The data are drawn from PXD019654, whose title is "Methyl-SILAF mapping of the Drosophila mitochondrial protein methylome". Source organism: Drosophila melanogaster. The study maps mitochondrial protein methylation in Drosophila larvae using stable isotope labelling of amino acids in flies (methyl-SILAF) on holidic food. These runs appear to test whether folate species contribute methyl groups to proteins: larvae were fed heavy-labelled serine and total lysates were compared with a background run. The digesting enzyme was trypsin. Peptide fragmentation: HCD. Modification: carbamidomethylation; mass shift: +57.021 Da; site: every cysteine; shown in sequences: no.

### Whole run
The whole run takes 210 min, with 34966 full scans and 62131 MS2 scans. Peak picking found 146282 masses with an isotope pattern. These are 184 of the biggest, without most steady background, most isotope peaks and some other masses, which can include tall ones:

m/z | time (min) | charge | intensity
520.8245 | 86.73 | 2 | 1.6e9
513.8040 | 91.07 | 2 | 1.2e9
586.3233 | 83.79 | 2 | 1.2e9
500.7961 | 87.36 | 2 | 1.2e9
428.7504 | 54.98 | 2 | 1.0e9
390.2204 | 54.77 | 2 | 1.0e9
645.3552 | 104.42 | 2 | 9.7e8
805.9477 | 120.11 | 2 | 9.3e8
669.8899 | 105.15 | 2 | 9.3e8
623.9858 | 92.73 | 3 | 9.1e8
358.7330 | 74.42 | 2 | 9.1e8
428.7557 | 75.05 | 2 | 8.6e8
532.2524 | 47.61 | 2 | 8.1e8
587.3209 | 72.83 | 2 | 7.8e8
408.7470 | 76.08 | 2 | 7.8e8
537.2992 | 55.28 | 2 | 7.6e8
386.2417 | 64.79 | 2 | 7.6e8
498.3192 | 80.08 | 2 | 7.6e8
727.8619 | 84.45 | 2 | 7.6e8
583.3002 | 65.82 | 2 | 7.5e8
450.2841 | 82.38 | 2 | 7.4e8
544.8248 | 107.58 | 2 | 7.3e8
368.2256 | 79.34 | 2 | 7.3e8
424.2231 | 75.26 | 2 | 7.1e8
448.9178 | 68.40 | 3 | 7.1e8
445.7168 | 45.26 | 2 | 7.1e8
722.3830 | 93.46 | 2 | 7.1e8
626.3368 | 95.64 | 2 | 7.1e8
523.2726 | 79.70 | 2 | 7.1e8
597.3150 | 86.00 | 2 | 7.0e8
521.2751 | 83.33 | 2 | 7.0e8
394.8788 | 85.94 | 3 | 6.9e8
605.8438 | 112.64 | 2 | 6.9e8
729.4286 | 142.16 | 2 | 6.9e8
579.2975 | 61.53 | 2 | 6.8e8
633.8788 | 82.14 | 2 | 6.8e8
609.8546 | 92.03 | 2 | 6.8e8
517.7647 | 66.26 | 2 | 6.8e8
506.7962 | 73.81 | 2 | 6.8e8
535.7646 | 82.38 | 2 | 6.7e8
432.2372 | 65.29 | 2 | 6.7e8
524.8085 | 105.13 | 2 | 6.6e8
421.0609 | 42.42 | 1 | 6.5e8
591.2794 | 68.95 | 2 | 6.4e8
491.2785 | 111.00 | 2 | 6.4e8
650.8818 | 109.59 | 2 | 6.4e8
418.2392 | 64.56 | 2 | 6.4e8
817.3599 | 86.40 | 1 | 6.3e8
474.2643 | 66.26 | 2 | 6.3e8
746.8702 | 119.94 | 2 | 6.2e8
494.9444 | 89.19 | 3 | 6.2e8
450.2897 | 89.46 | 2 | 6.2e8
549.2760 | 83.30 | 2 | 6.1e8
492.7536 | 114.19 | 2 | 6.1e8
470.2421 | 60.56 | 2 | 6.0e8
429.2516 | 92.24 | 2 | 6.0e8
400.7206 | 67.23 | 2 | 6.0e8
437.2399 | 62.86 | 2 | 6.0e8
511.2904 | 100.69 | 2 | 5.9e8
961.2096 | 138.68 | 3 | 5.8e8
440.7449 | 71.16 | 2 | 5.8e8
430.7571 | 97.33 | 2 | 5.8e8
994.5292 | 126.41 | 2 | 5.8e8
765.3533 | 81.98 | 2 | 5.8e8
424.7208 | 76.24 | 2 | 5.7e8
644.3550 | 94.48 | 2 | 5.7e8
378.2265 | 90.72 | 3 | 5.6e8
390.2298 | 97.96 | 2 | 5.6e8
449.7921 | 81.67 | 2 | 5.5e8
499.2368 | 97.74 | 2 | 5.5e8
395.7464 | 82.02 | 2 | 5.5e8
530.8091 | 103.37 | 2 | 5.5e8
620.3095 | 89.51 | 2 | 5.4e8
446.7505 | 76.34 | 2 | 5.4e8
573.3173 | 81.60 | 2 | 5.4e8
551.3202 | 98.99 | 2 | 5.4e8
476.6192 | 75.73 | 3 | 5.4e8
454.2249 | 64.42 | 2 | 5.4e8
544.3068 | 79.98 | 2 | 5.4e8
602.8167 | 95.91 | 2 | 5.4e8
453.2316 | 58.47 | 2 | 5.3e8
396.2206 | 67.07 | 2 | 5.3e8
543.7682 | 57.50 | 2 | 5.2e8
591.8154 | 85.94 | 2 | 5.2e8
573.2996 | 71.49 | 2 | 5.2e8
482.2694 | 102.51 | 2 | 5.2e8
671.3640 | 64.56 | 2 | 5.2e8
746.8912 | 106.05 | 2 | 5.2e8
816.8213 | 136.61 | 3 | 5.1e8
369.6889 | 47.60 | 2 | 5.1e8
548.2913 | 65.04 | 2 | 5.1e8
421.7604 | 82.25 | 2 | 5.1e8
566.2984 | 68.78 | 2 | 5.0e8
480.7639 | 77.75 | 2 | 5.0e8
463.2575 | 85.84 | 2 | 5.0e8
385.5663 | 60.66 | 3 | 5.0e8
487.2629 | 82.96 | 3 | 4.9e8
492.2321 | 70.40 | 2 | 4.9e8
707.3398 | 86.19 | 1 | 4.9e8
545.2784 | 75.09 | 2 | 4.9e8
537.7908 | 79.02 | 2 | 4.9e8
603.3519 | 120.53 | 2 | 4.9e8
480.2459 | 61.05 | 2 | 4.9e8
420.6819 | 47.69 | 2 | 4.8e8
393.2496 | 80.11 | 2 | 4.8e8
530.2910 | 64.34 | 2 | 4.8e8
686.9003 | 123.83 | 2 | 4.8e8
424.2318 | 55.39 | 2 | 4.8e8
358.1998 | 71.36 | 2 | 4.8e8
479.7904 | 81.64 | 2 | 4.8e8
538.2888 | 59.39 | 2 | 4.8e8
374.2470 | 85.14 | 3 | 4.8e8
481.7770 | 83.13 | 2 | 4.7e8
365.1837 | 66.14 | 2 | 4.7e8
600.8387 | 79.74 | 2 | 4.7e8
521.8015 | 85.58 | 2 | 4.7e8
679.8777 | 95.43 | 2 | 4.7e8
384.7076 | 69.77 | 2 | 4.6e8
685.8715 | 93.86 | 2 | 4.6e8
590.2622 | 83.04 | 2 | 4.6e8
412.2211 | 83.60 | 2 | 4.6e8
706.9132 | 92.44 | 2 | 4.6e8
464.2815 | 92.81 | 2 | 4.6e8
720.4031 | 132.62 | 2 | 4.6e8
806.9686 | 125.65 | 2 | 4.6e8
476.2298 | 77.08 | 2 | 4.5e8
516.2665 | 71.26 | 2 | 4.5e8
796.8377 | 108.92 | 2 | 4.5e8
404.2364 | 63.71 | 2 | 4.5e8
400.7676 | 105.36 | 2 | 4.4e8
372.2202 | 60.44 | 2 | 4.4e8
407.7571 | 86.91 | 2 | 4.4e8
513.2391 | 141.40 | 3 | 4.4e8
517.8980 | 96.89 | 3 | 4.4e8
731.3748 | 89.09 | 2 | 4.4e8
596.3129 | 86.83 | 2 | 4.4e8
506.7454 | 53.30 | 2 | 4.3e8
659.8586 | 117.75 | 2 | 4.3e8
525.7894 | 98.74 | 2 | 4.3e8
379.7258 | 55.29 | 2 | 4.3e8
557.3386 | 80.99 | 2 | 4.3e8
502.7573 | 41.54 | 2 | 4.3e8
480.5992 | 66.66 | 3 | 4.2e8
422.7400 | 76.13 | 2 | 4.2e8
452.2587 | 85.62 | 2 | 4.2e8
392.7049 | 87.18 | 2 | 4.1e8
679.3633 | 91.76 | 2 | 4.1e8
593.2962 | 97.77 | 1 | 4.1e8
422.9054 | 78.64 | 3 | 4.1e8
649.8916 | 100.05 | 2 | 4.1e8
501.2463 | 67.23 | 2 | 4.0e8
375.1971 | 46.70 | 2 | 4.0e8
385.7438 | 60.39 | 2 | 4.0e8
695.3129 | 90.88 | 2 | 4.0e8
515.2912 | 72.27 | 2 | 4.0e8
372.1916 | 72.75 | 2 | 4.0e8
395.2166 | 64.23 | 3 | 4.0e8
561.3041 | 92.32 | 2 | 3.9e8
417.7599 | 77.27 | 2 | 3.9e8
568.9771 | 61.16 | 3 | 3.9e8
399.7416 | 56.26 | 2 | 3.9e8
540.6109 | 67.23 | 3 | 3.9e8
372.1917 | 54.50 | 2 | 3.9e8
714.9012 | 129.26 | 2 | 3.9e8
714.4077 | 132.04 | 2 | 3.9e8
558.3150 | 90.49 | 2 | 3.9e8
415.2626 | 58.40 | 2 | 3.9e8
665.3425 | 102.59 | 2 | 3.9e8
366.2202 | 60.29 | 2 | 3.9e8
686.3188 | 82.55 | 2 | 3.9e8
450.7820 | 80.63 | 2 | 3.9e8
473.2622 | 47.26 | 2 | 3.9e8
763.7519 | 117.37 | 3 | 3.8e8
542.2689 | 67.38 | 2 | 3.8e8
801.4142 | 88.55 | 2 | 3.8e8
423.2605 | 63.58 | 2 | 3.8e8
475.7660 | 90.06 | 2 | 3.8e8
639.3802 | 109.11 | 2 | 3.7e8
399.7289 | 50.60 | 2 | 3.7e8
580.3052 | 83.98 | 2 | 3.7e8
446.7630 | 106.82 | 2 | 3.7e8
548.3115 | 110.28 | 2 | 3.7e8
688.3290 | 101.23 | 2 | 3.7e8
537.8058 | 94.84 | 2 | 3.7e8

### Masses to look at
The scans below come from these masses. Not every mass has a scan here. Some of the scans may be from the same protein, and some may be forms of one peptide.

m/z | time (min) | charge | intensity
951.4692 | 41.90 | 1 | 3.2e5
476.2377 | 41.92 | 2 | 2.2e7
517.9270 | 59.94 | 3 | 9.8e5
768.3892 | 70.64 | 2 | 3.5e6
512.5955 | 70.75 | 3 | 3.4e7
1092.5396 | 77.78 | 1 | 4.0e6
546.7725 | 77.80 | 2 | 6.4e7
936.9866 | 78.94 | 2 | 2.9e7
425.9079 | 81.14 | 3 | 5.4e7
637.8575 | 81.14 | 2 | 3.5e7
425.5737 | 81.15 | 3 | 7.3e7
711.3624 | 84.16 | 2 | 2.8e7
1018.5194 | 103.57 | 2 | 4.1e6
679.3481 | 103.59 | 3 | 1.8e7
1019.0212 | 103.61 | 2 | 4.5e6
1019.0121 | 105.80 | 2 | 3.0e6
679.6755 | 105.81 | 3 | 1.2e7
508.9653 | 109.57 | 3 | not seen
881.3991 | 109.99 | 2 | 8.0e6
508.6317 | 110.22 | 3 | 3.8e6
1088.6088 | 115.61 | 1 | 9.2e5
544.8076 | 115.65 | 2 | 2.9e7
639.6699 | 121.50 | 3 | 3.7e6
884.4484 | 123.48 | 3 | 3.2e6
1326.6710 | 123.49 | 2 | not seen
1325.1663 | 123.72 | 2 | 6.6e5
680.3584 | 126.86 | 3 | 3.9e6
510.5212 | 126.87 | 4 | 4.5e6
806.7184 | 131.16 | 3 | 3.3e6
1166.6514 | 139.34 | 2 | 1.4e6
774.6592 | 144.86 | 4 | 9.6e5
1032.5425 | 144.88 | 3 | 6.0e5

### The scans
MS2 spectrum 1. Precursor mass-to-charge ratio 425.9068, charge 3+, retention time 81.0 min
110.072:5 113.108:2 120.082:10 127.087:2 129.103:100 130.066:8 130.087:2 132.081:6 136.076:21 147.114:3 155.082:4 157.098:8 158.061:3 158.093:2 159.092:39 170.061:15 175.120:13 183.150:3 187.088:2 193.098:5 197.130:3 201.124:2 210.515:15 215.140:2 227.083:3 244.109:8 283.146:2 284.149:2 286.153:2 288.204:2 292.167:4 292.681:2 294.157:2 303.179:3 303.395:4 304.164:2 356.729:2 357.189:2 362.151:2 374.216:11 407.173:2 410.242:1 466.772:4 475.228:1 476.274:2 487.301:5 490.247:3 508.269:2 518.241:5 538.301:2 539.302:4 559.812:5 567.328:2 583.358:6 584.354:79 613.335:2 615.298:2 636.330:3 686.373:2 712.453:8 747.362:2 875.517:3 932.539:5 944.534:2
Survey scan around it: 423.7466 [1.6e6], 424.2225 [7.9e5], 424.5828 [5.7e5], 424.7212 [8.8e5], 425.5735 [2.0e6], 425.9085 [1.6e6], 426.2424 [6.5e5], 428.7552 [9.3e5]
Sequence: GVWGYKPIAQR at M+1
Reliability: 99%
Runners-up: none
From: Probable 2-oxoadipate dehydrogenase complex component E1 homolog (Oadh, Q9VA02)
Assigned peaks:
a2: 129.103
Imm-Y: 136.076
b2: 157.098
y1-17: 158.093
Imm-W: 159.092
y1: 175.120
int(WG): 244.109
y2-17: 286.153
int(YK): 292.167
y5^2: 292.681
y2: 303.179
y6^2: 356.729
y3-17: 357.189
y3: 374.216
int(WGY): 407.173
int(PIAQ): 410.242
y8^2: 466.772
y4: 487.301
y9^2: 559.812
y5-17: 567.328
y5: 584.354
y6: 712.453
y7: 875.517
y8: 932.539

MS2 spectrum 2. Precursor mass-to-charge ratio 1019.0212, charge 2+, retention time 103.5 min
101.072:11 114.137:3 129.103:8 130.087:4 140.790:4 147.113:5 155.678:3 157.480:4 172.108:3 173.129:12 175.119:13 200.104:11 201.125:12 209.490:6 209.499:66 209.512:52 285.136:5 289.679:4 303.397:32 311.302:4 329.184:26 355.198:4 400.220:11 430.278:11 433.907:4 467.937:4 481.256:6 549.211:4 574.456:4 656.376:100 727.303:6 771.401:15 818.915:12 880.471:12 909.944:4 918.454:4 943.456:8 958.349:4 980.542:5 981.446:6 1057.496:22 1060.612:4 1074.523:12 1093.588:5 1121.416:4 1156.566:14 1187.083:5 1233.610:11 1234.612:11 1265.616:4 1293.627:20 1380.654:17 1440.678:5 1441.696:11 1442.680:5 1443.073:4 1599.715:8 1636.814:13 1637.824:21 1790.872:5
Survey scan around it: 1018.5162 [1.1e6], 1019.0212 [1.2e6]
Sequence: SIQAPVFHVNGDDPEALAR at M+1
Reliability: 99%
Runners-up: none
From: Probable 2-oxoadipate dehydrogenase complex component E1 homolog (Oadh, Q9VA02)
Assigned peaks:
Imm-Q: 101.072
int(QA-28): 172.108
a2: 173.129
y1: 175.119
int(QA): 200.104
b2: 201.125
int(FH): 285.136
b3: 329.184
b4: 400.220
y4: 430.278
int(PVFH): 481.256
y6: 656.376
y7: 771.401
y15^2: 818.915
b8: 880.471
y17-17^2: 909.944
y17^2: 918.454
y9: 943.456
y10: 1057.496
b10: 1093.588
y11: 1156.566
b12: 1265.616
y12: 1293.627
b13: 1380.654
y13: 1440.678
y15: 1636.814
y15 isotope: 1637.824
b17: 1790.872

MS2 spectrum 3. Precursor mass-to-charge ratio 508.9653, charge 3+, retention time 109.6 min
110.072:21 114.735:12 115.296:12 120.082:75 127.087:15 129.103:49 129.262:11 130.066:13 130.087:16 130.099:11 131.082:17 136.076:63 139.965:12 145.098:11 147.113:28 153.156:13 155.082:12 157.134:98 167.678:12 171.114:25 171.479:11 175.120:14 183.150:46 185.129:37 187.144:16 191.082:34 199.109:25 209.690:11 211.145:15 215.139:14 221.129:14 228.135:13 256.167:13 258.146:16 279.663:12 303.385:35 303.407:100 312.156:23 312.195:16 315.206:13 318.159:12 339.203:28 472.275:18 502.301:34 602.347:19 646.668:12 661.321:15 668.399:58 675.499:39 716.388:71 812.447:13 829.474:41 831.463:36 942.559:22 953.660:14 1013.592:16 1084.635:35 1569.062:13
Sequence: TPLQAALLNMRPAK at M+1
Reliability: 99%
Runners-up: none
From: Probable 2-oxoadipate dehydrogenase complex component E1 homolog (Oadh, Q9VA02)
Assigned peaks:
y1-18: 129.103
y1-17: 130.087
y1: 147.113
a2: 171.114
b2: 199.109
int(AAL): 256.167
b3: 312.195
y3: 315.206
int(PLQ): 339.203
y5: 602.347
y6: 716.388
y7-17: 812.447
y7: 829.474
y8: 942.559
y9: 1013.592
y10: 1084.635

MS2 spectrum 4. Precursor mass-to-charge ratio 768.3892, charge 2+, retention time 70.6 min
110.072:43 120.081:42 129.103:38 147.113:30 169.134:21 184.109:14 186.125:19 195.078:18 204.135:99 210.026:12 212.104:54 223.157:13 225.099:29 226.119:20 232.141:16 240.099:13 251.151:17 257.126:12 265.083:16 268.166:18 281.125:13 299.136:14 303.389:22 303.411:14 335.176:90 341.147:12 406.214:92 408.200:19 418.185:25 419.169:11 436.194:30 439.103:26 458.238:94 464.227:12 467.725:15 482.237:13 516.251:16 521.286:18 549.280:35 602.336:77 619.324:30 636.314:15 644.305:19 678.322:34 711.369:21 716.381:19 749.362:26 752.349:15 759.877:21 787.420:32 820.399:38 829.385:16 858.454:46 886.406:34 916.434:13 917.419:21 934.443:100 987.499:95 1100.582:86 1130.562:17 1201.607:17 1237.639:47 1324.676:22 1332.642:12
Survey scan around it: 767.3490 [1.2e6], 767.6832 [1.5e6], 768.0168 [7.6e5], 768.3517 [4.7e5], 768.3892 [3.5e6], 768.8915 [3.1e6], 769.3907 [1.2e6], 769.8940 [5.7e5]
Sequence: NPSHLEAANPVAMGK
Reliability: 99%
Runners-up: none
From: Probable 2-oxoadipate dehydrogenase complex component E1 homolog (Oadh, Q9VA02)
Assigned peaks:
Imm-H: 110.072
y1-18: 129.103
y1: 147.113
a2: 184.109
y2-18: 186.125
b2-17: 195.078
y2: 204.135
b2: 212.104
int(HL-28): 223.157
int(SH): 225.099
int(HL): 251.151
int(PVA): 268.166
b3-18: 281.125
b3: 299.136
y3: 335.176
y4: 406.214
a4: 408.200
b4-18: 418.185
b4-17: 419.169
b4: 436.194
b9^2: 467.725
b10^2: 516.251
a5: 521.286
b5: 549.280
y6: 602.336
y12^2: 619.324
b6: 678.322
y14^2: 711.369
y7: 716.381
b7: 749.362
parent-17^2: 759.877
y8: 787.420
b8: 820.399
y9: 858.454
b9-18: 916.434
b9-17: 917.419
b9: 934.443
y10: 987.499
y11: 1100.582
b11: 1130.562
b12: 1201.607
y12: 1237.639
y13: 1324.676
b13: 1332.642
Likely interfering peptide: QQPQPDQTAGFSEGGGAADPEGR [z=3] - y2 232.141, b2 257.126, y4 458.238, b4 482.237, y6 644.305, y9 829.385, y10 886.406

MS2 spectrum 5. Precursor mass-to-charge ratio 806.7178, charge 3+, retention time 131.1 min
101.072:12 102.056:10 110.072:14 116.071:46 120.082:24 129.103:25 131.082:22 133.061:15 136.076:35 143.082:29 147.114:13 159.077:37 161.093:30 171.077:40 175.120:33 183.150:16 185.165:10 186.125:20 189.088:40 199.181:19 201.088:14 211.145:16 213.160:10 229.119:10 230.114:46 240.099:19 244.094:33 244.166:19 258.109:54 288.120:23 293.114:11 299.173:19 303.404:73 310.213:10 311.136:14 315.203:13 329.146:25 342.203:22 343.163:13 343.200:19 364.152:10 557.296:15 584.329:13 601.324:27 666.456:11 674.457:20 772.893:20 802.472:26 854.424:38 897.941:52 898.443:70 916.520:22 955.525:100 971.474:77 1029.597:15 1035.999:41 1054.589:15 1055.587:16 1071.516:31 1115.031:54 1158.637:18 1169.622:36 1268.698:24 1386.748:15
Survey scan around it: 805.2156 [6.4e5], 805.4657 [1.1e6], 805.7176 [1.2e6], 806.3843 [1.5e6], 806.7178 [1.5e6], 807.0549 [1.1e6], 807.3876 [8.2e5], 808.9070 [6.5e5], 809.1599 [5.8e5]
Sequence: STSAEFSYVEDIEEREWLAR at M+1
Reliability: 90%
Runners-up: none
From: Probable 2-oxoadipate dehydrogenase complex component E1 homolog (Oadh, Q9VA02)
Assigned peaks:
Imm-E: 102.056
Imm-F: 120.082
Imm-Y: 136.076
a2: 161.093
b2-18: 171.077
y1: 175.120
b2: 189.088
b3-18: 258.109
int(SAE): 288.120
b4-18: 329.146
int(EFS): 364.152
y9^2: 601.324
y12^2: 772.893
y13^2: 854.424
y14^2: 897.941
y14^2 isotope: 898.443
y15^2: 971.474
y16^2: 1035.999
y17^2: 1071.516
y18^2: 1115.031

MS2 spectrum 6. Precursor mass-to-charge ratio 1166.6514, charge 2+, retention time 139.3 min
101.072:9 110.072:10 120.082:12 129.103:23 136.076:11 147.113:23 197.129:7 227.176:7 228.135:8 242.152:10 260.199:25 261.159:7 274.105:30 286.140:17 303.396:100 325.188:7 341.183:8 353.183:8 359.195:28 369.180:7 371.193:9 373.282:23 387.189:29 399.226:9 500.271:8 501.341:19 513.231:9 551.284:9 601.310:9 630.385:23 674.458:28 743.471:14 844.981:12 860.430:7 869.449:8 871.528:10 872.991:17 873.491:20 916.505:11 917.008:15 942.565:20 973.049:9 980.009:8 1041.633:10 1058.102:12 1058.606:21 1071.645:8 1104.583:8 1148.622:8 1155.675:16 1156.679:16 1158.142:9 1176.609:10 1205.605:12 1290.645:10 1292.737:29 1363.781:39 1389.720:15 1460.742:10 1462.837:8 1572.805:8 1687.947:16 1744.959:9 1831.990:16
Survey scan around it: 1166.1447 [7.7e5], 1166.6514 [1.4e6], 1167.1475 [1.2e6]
Sequence: TDGLLSGPQVAHNVAQLEQLLK at M+1
Reliability: 99%
Runners-up: none
From: Probable 2-oxoadipate dehydrogenase complex component E1 homolog (Oadh, Q9VA02)
Assigned peaks:
Imm-Q: 101.072
Imm-H: 110.072
y1-18: 129.103
y1: 147.113
int(LL): 227.176
int(QV): 228.135
int(QL): 242.152
y2: 260.199
b3: 274.105
int(DGL): 286.140
int(PQV): 325.188
int(QLE-18): 353.183
a4: 359.195
b4-18: 369.180
int(QLE): 371.193
y3: 373.282
b4: 387.189
int(DGLL): 399.226
b5: 500.271
y4: 501.341
y5: 630.385
y6: 743.471
b9: 869.449
y7: 871.528
y16^2: 872.991
y16^2 isotope: 873.491
y17^2: 916.505
y17^2 isotope: 917.008
y8: 942.565
y18^2: 973.049
b19^2: 980.009
y9: 1041.633
y20^2: 1058.102
y20^2 isotope: 1058.606
y10: 1155.675
y10 isotope: 1156.679
b12: 1176.609
b13: 1290.645
y11: 1292.737
y12: 1363.781
b14: 1389.720
b15: 1460.742
y13: 1462.837
y15: 1687.947
y16: 1744.959
y17: 1831.990

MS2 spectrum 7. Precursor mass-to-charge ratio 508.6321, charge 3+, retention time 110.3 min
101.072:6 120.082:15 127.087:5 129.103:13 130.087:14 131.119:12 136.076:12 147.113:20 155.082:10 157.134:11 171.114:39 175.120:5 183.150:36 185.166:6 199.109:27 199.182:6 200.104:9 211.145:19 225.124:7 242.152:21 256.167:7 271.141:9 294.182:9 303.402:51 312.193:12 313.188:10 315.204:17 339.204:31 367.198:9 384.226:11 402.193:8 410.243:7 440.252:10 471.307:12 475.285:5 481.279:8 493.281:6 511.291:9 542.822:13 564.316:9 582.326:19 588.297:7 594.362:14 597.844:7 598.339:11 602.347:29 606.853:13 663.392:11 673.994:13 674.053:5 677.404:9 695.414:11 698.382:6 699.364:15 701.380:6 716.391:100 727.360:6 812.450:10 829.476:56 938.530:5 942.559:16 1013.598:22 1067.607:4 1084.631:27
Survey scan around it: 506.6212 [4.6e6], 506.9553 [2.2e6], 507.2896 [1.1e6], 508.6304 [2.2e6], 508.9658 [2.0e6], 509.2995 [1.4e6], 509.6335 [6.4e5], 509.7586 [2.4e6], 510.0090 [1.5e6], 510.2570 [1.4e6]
Sequence: TPLQAALLNMRPAK
Reliability: 99%
Runners-up: none
From: Probable 2-oxoadipate dehydrogenase complex component E1 homolog (Oadh, Q9VA02)
Assigned peaks:
Imm-Q: 101.072
y1-18: 129.103
y1-17: 130.087
y1: 147.113
a2: 171.114
int(PL-28): 183.150
b2: 199.109
int(QA): 200.104
int(PL): 211.145
int(LQ): 242.152
int(AAL): 256.167
int(QAA): 271.141
b3-18: 294.182
b3: 312.193
int(LQA): 313.188
y3: 315.204
int(PLQ): 339.204
int(LQAA): 384.226
int(NMR): 402.193
int(PLQA): 410.243
b4: 440.252
y4: 471.307
int(PLQAA): 481.279
b5-18: 493.281
b5: 511.291
y10^2: 542.822
b6-18: 564.316
b6: 582.326
int(PLQAAL): 594.362
y11-17^2: 598.339
y5: 602.347
y11^2: 606.853
y12^2: 663.392
b7-18: 677.404
b7: 695.414
y6-17: 699.364
y6: 716.391
y7-17: 812.450
y7: 829.476
y8: 942.559
y9: 1013.598
y10-17: 1067.607
y10: 1084.631

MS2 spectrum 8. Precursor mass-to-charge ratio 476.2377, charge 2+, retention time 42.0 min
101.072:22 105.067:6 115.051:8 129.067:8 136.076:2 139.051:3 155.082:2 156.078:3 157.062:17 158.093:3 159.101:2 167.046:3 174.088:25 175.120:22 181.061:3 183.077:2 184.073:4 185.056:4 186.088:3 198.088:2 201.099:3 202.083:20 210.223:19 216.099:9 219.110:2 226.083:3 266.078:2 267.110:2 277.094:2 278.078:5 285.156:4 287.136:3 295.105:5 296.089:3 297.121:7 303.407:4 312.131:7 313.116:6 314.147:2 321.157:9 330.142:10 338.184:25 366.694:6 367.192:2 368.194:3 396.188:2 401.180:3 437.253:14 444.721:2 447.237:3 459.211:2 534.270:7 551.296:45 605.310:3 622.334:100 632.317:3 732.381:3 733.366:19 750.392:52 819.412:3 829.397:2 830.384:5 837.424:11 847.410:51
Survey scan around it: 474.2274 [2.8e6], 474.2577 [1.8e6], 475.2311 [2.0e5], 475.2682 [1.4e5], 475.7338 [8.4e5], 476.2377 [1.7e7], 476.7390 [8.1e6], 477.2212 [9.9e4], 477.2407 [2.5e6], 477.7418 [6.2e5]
Sequence: NSQANVYR
Reliability: 99%
Runners-up: none
From: Probable 2-oxoadipate dehydrogenase complex component E1 homolog (Oadh, Q9VA02)
Assigned peaks:
Imm-Q: 101.072
Imm-Y: 136.076
y1-17: 158.093
a2: 174.088
y1: 175.120
b2-18: 184.073
b2-17: 185.056
int(AN): 186.088
int(SQ-18): 198.088
b2: 202.083
int(SQ): 216.099
int(ANV): 285.156
int(SQA): 287.136
b3-18: 312.131
b3-17: 313.116
int(QAN): 314.147
y2-17: 321.157
b3: 330.142
y2: 338.184
b4: 401.180
y3: 437.253
y4-17: 534.270
y4: 551.296
y5-17: 605.310
y5: 622.334
y6-17: 733.366
y6: 750.392
y7-18: 819.412
y7: 837.424

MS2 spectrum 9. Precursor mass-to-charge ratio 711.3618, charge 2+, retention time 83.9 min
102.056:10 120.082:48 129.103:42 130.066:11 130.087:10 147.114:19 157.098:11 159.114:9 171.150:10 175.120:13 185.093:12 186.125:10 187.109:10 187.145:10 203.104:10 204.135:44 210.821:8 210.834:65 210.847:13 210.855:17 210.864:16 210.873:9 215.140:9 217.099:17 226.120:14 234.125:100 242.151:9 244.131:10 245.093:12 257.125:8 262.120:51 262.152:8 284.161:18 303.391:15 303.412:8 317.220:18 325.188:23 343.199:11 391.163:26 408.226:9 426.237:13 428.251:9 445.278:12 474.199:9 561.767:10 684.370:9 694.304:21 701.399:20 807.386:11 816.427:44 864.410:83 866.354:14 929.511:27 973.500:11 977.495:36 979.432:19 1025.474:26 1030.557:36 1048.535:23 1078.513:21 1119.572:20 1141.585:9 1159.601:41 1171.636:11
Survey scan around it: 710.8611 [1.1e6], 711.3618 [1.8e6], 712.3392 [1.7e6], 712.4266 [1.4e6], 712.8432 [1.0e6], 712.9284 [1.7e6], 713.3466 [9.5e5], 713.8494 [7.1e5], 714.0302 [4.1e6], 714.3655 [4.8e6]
Sequence: NFETLDQQQLGK at M+1
Reliability: 99%
Runners-up: none
From: Probable 2-oxoadipate dehydrogenase complex component E1 homolog (Oadh, Q9VA02)
Assigned peaks:
Imm-E: 102.056
Imm-F: 120.082
y1-18: 129.103
y1-17: 130.087
y1: 147.114
y2-18: 186.125
y2-17: 187.109
int(TL-28): 187.145
y2: 204.135
int(TL): 215.140
a2: 234.125
int(QL): 242.151
b2-17: 245.093
int(QQ): 257.125
b2: 262.120
y3: 317.220
b3: 391.163
y4-17: 428.251
y4: 445.278
b4-18: 474.199
y6-17: 684.370
y6: 701.399
y7: 816.427
y8: 929.511
y9: 1030.557
y10-18: 1141.585
y10: 1159.601

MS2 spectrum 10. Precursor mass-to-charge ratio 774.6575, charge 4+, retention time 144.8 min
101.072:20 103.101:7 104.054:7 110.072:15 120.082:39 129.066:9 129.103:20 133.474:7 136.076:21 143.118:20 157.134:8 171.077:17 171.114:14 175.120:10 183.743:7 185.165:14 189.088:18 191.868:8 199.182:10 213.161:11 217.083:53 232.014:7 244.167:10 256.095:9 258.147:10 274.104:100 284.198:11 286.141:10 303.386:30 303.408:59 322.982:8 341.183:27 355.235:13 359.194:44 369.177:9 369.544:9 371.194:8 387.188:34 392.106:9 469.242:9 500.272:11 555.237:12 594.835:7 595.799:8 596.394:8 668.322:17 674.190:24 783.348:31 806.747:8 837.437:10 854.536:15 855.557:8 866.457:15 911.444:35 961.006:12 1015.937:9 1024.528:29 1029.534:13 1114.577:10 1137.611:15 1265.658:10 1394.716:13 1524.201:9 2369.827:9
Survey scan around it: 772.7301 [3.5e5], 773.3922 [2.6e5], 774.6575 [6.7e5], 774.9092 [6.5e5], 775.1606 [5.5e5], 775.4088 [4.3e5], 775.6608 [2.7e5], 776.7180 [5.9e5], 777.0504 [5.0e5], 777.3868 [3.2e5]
Sequence: TDGLLSGPQVAHNVAQLEQLLKDIYCGR
Reliability: 90%
Runners-up: none
From: Probable 2-oxoadipate dehydrogenase complex component E1 homolog (Oadh, Q9VA02)
Assigned peaks:
Imm-Q: 101.072
Imm-H: 110.072
Imm-Y: 136.076
int(GL-28): 143.118
int(GL): 171.114
y1: 175.120
a2: 189.088
b2: 217.083
b3-18: 256.095
int(LSG): 258.147
b3: 274.104
int(GLL): 284.198
int(DGL): 286.141
int(QLL): 355.235
a4: 359.194
b4-18: 369.177
int(QLE): 371.194
b4: 387.188
b5: 500.272
y4: 555.237
y5: 668.322
y6: 783.348
y7: 911.444
y8: 1024.528
y9: 1137.611
y11: 1394.716

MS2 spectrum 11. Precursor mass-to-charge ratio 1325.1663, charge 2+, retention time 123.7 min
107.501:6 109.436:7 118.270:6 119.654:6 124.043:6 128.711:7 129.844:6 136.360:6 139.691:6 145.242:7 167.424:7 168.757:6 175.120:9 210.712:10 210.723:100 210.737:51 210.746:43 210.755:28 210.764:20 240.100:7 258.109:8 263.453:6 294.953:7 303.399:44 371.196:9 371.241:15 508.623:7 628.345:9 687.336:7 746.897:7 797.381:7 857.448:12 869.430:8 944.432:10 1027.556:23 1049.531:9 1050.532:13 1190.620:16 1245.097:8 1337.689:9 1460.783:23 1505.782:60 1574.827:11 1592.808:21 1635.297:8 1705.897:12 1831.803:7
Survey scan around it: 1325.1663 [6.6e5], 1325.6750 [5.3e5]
Sequence: TSQQELQELSPAFYGLQTQEPVR
Reliability: 99%
Runners-up: none
From: Probable 2-oxoadipate dehydrogenase complex component E1 homolog (Oadh, Q9VA02)
Assigned peaks:
y1: 175.120
int(QEL): 371.196
y3: 371.241
y5: 628.345
b6: 687.336
b7-18: 797.381
y7: 857.448
b8: 944.432
y9: 1027.556
y10: 1190.620
y11: 1337.689
y13: 1505.782
y14: 1592.808
y15: 1705.897

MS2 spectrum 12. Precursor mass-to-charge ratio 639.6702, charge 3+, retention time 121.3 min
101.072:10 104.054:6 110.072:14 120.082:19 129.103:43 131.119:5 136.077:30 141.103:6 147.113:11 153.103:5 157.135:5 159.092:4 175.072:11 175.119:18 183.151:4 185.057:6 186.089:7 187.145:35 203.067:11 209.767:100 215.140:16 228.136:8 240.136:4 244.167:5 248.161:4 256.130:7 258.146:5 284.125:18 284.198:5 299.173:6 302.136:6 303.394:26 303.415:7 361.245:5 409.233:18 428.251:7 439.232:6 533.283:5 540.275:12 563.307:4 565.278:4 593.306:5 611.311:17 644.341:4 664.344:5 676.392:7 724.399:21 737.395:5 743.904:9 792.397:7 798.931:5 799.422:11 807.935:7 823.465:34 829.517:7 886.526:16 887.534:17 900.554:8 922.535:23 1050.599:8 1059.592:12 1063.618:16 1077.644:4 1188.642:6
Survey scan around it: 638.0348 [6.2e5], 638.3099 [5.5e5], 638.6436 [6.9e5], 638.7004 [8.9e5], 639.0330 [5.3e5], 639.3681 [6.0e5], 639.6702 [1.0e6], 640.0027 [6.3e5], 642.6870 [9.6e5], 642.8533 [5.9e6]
Sequence: DSVQANIEHVVLAMPHR at M+1
Reliability: 99%
Runners-up: none
From: Probable 2-oxoadipate dehydrogenase complex component E1 homolog (Oadh, Q9VA02)
Assigned peaks:
Imm-Q: 101.072
Imm-M: 104.054
Imm-H: 110.072
a2: 175.072
y1: 175.119
b2-18: 185.057
b2: 203.067
b3-18: 284.125
int(VLA): 284.198
int(VQA): 299.173
b3: 302.136
y3: 409.233
y4: 540.275
y5: 611.311
b12-18^2: 644.341
y6: 724.399
y13^2: 743.904
y14-18^2: 798.931
y14-17^2: 799.422
y14^2: 807.935
y7: 823.465
y8: 922.535
y9: 1059.592
y10: 1188.642

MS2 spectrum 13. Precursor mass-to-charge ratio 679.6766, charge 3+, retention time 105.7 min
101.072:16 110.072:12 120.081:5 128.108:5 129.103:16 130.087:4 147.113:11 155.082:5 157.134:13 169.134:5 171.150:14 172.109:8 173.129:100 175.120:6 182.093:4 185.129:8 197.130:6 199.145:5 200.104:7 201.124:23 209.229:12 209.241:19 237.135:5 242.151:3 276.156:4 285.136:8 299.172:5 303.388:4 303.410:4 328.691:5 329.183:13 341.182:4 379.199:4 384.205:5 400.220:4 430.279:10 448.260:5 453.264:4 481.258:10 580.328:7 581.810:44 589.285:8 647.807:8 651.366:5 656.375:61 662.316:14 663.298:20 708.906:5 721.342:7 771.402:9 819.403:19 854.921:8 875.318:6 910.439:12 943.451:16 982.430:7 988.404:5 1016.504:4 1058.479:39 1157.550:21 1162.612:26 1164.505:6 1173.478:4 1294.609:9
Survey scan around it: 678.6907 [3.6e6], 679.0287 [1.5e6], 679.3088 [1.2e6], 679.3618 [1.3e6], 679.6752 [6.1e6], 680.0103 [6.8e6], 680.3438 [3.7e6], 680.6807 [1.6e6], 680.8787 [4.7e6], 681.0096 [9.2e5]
Sequence: SIQAPVFHVN[Deamidated]GDDPEALAR
Reliability: 99%
Runners-up: none
From: Probable 2-oxoadipate dehydrogenase complex component E1 homolog (Oadh, Q9VA02)
Assigned peaks:
Imm-Q: 101.072
Imm-H: 110.072
Imm-F: 120.081
int(AL-28): 157.134
int(PV-28): 169.134
int(QA-28): 172.109
a2: 173.129
y1: 175.120
int(AL): 185.129
int(PV): 197.130
int(QA): 200.104
b2: 201.124
int(HV): 237.135
int(IQ): 242.151
int(FH): 285.136
y6^2: 328.691
b3: 329.183
int(VFH): 384.205
b4: 400.220
y4: 430.279
int(PVFH): 481.258
int(PVFHV): 580.328
y12^2: 647.807
y6: 656.375
y13^2: 721.342
y7: 771.402
y15^2: 819.403
y16^2: 854.921
y17-17^2: 910.439
y9: 943.451
y10: 1058.479
y11: 1157.550
y12: 1294.609

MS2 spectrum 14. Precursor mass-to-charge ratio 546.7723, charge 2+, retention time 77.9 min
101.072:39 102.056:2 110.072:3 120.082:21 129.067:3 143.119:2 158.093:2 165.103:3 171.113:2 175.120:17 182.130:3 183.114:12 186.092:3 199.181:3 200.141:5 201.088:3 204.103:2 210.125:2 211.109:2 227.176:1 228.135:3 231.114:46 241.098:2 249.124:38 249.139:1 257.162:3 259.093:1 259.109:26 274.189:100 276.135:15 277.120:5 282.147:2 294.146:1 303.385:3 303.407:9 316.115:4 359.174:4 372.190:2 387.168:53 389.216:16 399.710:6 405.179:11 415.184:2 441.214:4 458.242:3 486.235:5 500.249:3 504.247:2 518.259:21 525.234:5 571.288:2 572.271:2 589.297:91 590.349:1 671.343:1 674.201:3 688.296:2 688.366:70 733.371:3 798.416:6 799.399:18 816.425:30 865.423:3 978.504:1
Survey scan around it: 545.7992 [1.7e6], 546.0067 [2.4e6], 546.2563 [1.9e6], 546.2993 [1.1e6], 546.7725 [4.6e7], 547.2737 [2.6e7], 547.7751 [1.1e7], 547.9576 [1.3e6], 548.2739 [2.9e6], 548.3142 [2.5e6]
Sequence: EFQVAEDVR
Reliability: 99%
Runners-up: none
From: Probable 2-oxoadipate dehydrogenase complex component E1 homolog (Oadh, Q9VA02)
Assigned peaks:
Imm-Q: 101.072
a1: 102.056
Imm-F: 120.082
int(VA-28): 143.119
y1-17: 158.093
int(VA): 171.113
y1: 175.120
int(QV-28): 200.141
int(AE): 201.088
int(QV): 228.135
a2: 249.124
y2-17: 257.162
b2-18: 259.109
y2: 274.189
int(FQ): 276.135
b2: 277.120
int(AED): 316.115
y3-17: 372.190
b3-18: 387.168
y3: 389.216
y7-18^2: 399.710
b3: 405.179
int(VAED): 415.184
b4-18: 486.235
y4-18: 500.249
b4: 504.247
y4: 518.259
y5-18: 571.288
y5-17: 572.271
y5: 589.297
y6-17: 671.343
y6: 688.366
y7-18: 798.416
y7-17: 799.399
y7: 816.425

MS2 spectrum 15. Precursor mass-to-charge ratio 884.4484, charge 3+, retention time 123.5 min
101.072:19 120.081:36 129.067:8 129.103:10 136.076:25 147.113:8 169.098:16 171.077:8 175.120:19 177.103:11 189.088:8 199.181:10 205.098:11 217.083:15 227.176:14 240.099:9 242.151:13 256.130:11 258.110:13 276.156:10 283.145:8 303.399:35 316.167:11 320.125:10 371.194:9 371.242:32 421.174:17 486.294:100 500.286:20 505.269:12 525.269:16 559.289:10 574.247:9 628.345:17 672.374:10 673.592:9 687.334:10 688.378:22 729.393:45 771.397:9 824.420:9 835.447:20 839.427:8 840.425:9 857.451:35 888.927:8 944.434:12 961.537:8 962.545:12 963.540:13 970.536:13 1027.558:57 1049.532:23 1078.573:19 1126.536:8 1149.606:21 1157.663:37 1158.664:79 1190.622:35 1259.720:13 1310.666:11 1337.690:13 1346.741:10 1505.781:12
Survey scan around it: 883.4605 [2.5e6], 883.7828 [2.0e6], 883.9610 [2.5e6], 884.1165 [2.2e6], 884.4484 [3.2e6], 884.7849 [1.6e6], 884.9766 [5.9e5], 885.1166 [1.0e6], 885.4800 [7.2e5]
Sequence: TSQQELQELSPAFYGLQTQEPVR at M+2
Reliability: 99%
Runners-up: none
From: Probable 2-oxoadipate dehydrogenase complex component E1 homolog (Oadh, Q9VA02)
Assigned peaks:
Imm-Q: 101.072
Imm-F: 120.081
Imm-Y: 136.076
b2-18: 171.077
y1: 175.120
b2: 189.088
int(SPA): 256.130
int(PAF): 316.167
int(QEL): 371.194
y3: 371.242
y4: 500.286
b5: 574.247
y5: 628.345
b6: 687.334
y6: 729.393
y7-17: 840.425
y7: 857.451
b8: 944.434
y8: 970.536
y9: 1027.558
b10-18: 1126.536
y10: 1190.622
y11: 1337.690
y13: 1505.781

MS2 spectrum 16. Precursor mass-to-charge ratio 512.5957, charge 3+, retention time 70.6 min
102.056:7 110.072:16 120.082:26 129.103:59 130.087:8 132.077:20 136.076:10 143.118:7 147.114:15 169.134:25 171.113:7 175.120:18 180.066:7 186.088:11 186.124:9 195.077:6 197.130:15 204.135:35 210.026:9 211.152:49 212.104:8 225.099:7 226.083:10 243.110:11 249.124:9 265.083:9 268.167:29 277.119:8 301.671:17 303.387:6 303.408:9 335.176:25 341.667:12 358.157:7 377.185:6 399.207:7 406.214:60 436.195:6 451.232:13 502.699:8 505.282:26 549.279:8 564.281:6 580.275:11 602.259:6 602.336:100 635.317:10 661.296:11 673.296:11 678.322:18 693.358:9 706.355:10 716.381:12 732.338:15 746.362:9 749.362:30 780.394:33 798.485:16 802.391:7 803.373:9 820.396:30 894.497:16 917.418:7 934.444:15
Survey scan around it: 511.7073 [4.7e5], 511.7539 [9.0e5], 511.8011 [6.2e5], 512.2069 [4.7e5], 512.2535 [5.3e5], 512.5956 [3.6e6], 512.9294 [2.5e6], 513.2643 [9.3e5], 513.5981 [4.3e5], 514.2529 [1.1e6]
The same neutral mass as scan 4, at another charge and at about the same time. The peaks in common include that scan's b8, b9, y1, y2, y3, y4, y6 and y7.
Sequence: NPSHLEAANPVAMGK
Reliability: 99%
Runners-up: none
From: Probable 2-oxoadipate dehydrogenase complex component E1 homolog (Oadh, Q9VA02)
Assigned peaks:
Imm-E: 102.056
Imm-H: 110.072
y1-18: 129.103
y1-17: 130.087
int(VA-28): 143.118
y1: 147.114
int(PV-28): 169.134
int(VA): 171.113
int(AN): 186.088
y2-18: 186.124
b2-17: 195.077
int(PV): 197.130
y2: 204.135
b2: 212.104
int(SH): 225.099
int(PVA): 268.167
y6^2: 301.671
y3: 335.176
int(PVAM): 399.207
y4: 406.214
b4: 436.195
int(HLEA): 451.232
y5: 505.282
b5: 549.279
int(PSHLE): 564.281
y6: 602.336
int(PSHLEA): 635.317
b6-17: 661.296
b6: 678.322
y7: 716.381
b7-17: 732.338
b7: 749.362
b8-18: 802.391
b8-17: 803.373
b8: 820.396
b9-17: 917.418
b9: 934.444

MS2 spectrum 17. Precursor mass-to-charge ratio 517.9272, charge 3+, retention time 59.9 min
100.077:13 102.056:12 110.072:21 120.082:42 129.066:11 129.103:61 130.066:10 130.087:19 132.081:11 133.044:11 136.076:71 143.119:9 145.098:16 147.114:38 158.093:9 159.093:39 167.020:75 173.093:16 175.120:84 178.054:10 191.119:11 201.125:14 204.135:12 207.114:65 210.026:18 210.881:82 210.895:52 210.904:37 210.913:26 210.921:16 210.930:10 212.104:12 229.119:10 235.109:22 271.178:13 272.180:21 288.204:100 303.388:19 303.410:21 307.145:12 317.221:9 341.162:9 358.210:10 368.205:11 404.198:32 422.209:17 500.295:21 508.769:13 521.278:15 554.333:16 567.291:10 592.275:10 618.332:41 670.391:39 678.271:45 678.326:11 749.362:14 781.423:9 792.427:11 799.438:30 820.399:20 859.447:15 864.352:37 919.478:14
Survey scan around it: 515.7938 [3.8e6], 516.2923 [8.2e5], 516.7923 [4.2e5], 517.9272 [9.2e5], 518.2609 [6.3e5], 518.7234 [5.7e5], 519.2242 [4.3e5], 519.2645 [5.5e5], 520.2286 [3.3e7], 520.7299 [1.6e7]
Compared with scan 16, this peptide measures about 15.99 Da heavier. The peaks in common include that scan's b2, b6, b7, b8, y1 and y2. Shifted by that mass: scan 16's y4 to 422.209, y5 to 521.278, y6 to 618.332.
Sequence: NPSHLEAANPVAM[Oxidation]GK
Reliability: 90%
Runners-up: none
From: Probable 2-oxoadipate dehydrogenase complex component E1 homolog (Oadh, Q9VA02)
Assigned peaks:
Imm-E: 102.056
Imm-H: 110.072
y1-18: 129.103
y1-17: 130.087
y1: 147.114
y2: 204.135
b2: 212.104
y4-64: 358.210
y4-18: 404.198
y4: 422.209
y5: 521.278
y6-64: 554.333
y6: 618.332
b6: 678.326
b7: 749.362
b8: 820.399

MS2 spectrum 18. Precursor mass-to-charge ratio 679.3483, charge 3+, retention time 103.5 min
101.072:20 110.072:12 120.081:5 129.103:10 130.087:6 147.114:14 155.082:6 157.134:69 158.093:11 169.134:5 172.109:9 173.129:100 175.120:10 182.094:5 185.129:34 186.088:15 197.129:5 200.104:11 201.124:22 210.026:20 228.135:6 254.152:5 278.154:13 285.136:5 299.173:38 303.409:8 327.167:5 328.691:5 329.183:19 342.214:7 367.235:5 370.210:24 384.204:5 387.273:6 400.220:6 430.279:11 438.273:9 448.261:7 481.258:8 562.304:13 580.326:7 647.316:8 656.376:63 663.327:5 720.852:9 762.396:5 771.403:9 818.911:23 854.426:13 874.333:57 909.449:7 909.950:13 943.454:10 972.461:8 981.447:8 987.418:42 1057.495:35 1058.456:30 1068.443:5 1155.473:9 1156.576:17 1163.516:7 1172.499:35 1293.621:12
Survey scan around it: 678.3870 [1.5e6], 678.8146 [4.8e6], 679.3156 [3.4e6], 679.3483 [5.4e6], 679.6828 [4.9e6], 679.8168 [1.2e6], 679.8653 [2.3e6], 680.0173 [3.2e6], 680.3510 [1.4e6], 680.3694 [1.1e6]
Against scan 13, the neutral mass is about 0.98 Da lighter. Shared peaks include scan 13's b3, b4, y1, y4, y6, y6^2, y7 and y9. Moved by the same mass, divided by the ion's charge: scan 13's y10 to 1057.495, y12 to 1293.621, y12^2 to 647.316, y13^2 to 720.852, y15^2 to 818.911.
Sequence: SIQAPVFHVNGDDPEALAR
Reliability: 99%
Runners-up: none
From: Probable 2-oxoadipate dehydrogenase complex component E1 homolog (Oadh, Q9VA02)
Assigned peaks:
Imm-Q: 101.072
Imm-H: 110.072
Imm-F: 120.081
int(AL-28): 157.134
y1-17: 158.093
int(PV-28): 169.134
int(QA-28): 172.109
a2: 173.129
y1: 175.120
int(AL): 185.129
int(PV): 197.129
int(QA): 200.104
b2: 201.124
int(FH): 285.136
y6^2: 328.691
b3: 329.183
y3-17: 342.214
int(VFH): 384.204
b4: 400.220
y4: 430.279
int(PVFH): 481.258
int(PVFHV): 580.326
y12^2: 647.316
y6: 656.376
y13^2: 720.852
y7: 771.403
y15^2: 818.911
y16^2: 854.426
y17-18^2: 909.449
y17-17^2: 909.950
y9: 943.454
y10: 1057.495
y12: 1293.621

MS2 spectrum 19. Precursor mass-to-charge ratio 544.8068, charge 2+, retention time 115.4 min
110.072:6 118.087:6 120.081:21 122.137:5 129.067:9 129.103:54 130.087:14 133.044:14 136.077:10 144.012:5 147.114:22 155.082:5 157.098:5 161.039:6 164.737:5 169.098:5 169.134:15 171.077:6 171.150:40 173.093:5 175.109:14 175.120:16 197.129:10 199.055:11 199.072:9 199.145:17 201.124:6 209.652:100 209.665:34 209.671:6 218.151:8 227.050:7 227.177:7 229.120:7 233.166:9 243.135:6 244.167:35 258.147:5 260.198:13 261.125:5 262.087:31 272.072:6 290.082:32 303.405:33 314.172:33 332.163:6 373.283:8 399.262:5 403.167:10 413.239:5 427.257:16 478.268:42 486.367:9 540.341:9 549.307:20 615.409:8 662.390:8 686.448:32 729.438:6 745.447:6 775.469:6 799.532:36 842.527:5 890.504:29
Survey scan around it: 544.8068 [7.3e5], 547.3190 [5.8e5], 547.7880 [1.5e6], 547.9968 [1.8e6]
Sequence: CEIAELLIK
Reliability: 99%
Runners-up: none
From: Probable 2-oxoadipate dehydrogenase complex component E1 homolog (Oadh, Q9VA02)
Assigned peaks:
y1-18: 129.103
y1-17: 130.087
a1: 133.044
y1: 147.114
y2: 260.198
a2: 262.087
b2-18: 272.072
b2: 290.082
y3: 373.283
b3: 403.167
y4: 486.367
y5: 615.409
y6: 686.448
y7: 799.532
Likely interfering peptide: VVDLLAPYAK [z=2] - b2 199.145, y2 218.151, b3 314.172, b4 427.257, y4 478.268, b5 540.341, y5 549.307, y6 662.390, y8 890.504

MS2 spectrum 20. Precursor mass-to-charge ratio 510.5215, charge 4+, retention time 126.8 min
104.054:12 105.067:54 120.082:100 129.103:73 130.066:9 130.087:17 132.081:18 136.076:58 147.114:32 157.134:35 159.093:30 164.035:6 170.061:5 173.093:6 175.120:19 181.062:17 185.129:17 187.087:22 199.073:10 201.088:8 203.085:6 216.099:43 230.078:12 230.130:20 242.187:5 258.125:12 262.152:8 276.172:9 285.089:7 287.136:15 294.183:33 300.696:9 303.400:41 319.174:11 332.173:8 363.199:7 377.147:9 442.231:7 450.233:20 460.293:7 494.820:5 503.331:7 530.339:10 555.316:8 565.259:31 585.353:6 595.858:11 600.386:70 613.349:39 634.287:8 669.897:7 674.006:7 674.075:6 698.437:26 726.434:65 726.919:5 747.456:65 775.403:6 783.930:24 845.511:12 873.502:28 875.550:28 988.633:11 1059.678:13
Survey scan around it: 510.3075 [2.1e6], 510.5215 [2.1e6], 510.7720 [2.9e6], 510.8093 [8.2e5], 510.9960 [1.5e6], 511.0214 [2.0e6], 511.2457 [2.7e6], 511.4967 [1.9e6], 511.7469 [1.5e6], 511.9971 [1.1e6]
Sequence: SQAWDNFMALKFPTVKR
Reliability: 99%
Runners-up: none
From: Probable 2-oxoadipate dehydrogenase complex component E1 homolog (Oadh, Q9VA02)
Assigned peaks:
Imm-M: 104.054
Imm-F: 120.082
Imm-W: 159.093
y1: 175.120
b2-17: 199.073
b2: 216.099
b3: 287.136
y5^2: 300.696
int(DNF): 377.147
int(ALKF): 460.293
y8^2: 494.820
y4: 503.331
y9^2: 530.339
y10^2: 595.858
y5: 600.386
y6: 747.456
y13^2: 783.930
y7: 875.550
y8: 988.633
y9: 1059.678

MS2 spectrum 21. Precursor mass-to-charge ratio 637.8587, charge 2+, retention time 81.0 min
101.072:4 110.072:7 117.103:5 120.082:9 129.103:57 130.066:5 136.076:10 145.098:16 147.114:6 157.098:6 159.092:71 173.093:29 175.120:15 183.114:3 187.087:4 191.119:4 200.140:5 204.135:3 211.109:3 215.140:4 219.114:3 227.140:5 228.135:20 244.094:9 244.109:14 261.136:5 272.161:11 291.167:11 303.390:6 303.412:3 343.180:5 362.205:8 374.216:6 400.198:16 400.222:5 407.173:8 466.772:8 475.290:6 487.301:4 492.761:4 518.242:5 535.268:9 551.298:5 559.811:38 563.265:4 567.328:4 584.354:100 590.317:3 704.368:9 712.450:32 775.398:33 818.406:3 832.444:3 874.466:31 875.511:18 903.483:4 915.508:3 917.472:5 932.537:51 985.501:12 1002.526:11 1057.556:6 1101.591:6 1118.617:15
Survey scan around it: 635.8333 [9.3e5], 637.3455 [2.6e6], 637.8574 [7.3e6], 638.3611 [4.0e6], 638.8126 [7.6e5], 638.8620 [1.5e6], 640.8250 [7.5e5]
Sequence: GVWGYKPIAQR
Reliability: 99%
Runners-up: none
From: Probable 2-oxoadipate dehydrogenase complex component E1 homolog (Oadh, Q9VA02)
Assigned peaks:
Imm-Q: 101.072
a2: 129.103
Imm-Y: 136.076
b2: 157.098
Imm-W: 159.092
y1: 175.120
int(WG): 244.109
b3: 343.180
y3: 374.216
b4: 400.198
int(WGY): 407.173
y8^2: 466.772
y4: 487.301
a5: 535.268
y9-17^2: 551.298
y9^2: 559.811
b5: 563.265
y5-17: 567.328
y5: 584.354
y6: 712.450
y7: 875.511
y8-17: 915.508
y8: 932.537
y9-17: 1101.591
y9: 1118.617
Likely interfering peptide: TAVQVANDLASGK [z=2] - y1 147.114, b2 173.093, y2 204.135, b3 272.161, y3 291.167, y4 362.205, b4 400.222, y5 475.290, y6 590.317, y8 775.398, y9 874.466, y10 1002.526

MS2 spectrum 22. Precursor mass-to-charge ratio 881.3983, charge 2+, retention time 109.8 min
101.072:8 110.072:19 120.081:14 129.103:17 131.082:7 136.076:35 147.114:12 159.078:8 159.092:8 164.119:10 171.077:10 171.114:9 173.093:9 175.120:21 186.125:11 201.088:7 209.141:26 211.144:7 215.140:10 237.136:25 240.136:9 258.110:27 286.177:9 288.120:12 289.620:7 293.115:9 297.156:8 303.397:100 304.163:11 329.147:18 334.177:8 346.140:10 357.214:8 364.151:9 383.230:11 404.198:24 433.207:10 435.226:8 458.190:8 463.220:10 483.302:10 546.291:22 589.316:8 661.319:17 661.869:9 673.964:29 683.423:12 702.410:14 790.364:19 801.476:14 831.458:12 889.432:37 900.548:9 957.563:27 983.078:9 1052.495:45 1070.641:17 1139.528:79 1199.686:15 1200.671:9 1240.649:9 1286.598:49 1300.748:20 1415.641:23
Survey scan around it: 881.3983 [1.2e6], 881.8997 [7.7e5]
Sequence: STSAEFSYVEDIEER
Reliability: 99%
Runners-up: none
From: Probable 2-oxoadipate dehydrogenase complex component E1 homolog (Oadh, Q9VA02)
Assigned peaks:
Imm-F: 120.081
int(SA-28): 131.082
Imm-Y: 136.076
int(SA): 159.078
b2-18: 171.077
int(AE-28): 173.093
y1: 175.120
int(AE): 201.088
b3-18: 258.110
int(SAE): 288.120
y2: 304.163
b4-18: 329.147
int(EFS-18): 346.140
int(EFS): 364.151
y3: 433.207
b5-18: 458.190
y4: 546.291
y5: 661.319
y6: 790.364
y7: 889.432
y8: 1052.495
y9: 1139.528
y10: 1286.598
y11: 1415.641

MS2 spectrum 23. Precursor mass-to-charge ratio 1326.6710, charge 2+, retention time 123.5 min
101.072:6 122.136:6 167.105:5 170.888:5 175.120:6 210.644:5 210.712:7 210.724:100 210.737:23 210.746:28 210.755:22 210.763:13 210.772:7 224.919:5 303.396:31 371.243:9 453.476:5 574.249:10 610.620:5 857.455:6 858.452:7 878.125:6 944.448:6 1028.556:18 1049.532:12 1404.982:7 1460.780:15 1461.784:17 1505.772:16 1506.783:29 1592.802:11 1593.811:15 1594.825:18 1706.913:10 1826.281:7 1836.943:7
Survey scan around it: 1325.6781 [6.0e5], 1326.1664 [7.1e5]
Sequence: TSQQELQELSPAFYGLQTQEPVR at M+3
Reliability: 40%
Runners-up: TSQQELQELSPAFYGLQTQ[Deamidated]EPVR at M+2 30%; TSQQELQELSPAFYGLQ[Deamidated]TQEPVR at M+2 20%
The 1 Da shift has two readings: isotope or deamidation.
From: Probable 2-oxoadipate dehydrogenase complex component E1 homolog (Oadh, Q9VA02)
Assigned peaks (top candidate):
Imm-Q: 101.072
y1: 175.120
y3: 371.243
b5: 574.249
y7: 857.455
y7 isotope: 858.452
b8: 944.448
y13: 1505.772
y13 isotope: 1506.783
y14: 1592.802
y14 isotope: 1593.811
y14 2nd isotope: 1594.825

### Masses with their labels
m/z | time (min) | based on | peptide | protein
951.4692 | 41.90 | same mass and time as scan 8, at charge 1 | NSQANVYR | Oadh
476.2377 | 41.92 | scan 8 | NSQANVYR | Oadh
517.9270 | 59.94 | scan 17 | NPSHLEAANPVAM[Oxidation]GK | Oadh
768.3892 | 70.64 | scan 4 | NPSHLEAANPVAMGK | Oadh
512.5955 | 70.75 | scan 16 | NPSHLEAANPVAMGK | Oadh
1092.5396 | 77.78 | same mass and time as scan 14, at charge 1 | EFQVAEDVR | Oadh
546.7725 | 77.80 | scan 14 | EFQVAEDVR | Oadh
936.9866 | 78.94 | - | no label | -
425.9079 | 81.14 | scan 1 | GVWGYKPIAQR at M+1 | Oadh
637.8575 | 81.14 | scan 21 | GVWGYKPIAQR | Oadh
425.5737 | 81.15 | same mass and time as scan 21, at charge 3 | GVWGYKPIAQR | Oadh
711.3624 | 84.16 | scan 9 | NFETLDQQQLGK at M+1 | Oadh
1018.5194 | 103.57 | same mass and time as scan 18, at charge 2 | SIQAPVFHVNGDDPEALAR | Oadh
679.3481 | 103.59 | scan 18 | SIQAPVFHVNGDDPEALAR | Oadh
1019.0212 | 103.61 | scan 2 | SIQAPVFHVNGDDPEALAR at M+1 | Oadh
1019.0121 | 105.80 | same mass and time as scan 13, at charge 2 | SIQAPVFHVN[Deamidated]GDDPEALAR | Oadh
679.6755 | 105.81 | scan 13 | SIQAPVFHVN[Deamidated]GDDPEALAR | Oadh
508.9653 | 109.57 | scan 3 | TPLQAALLNMRPAK at M+1 | Oadh
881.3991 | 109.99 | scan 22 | STSAEFSYVEDIEER | Oadh
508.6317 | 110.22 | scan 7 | TPLQAALLNMRPAK | Oadh
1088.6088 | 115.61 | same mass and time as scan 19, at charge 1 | CEIAELLIK | Oadh
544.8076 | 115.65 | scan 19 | CEIAELLIK | Oadh
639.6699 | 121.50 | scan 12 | DSVQANIEHVVLAMPHR at M+1 | Oadh
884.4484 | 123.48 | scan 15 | TSQQELQELSPAFYGLQTQEPVR at M+2 | Oadh
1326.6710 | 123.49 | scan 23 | TSQQELQELSPAFYGLQTQEPVR at M+3 (uncertain) | Oadh
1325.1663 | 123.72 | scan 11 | TSQQELQELSPAFYGLQTQEPVR | Oadh
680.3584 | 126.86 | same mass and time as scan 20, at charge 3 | SQAWDNFMALKFPTVKR | Oadh
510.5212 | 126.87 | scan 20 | SQAWDNFMALKFPTVKR | Oadh
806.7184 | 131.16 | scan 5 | STSAEFSYVEDIEEREWLAR at M+1 | Oadh
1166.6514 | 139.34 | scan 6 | TDGLLSGPQVAHNVAQLEQLLK at M+1 | Oadh
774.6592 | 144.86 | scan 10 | TDGLLSGPQVAHNVAQLEQLLKDIYCGR | Oadh
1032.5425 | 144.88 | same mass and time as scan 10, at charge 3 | TDGLLSGPQVAHNVAQLEQLLKDIYCGR | Oadh

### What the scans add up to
- Scans 1, 2, 3, 4, 5, 6, 7, 8, 9, 10, 11, 12, 13, 14, 15, 16, 17, 18, 19, 20, 21, 22 and 23: 15 peptides of Probable 2-oxoadipate dehydrogenase complex component E1 homolog (Oadh, Q9VA02). These scans cover residues 28-47, 51-58, 80-162, 166-191, 210-226, 229-242, 287-301 and 389-407 of its 919 residues.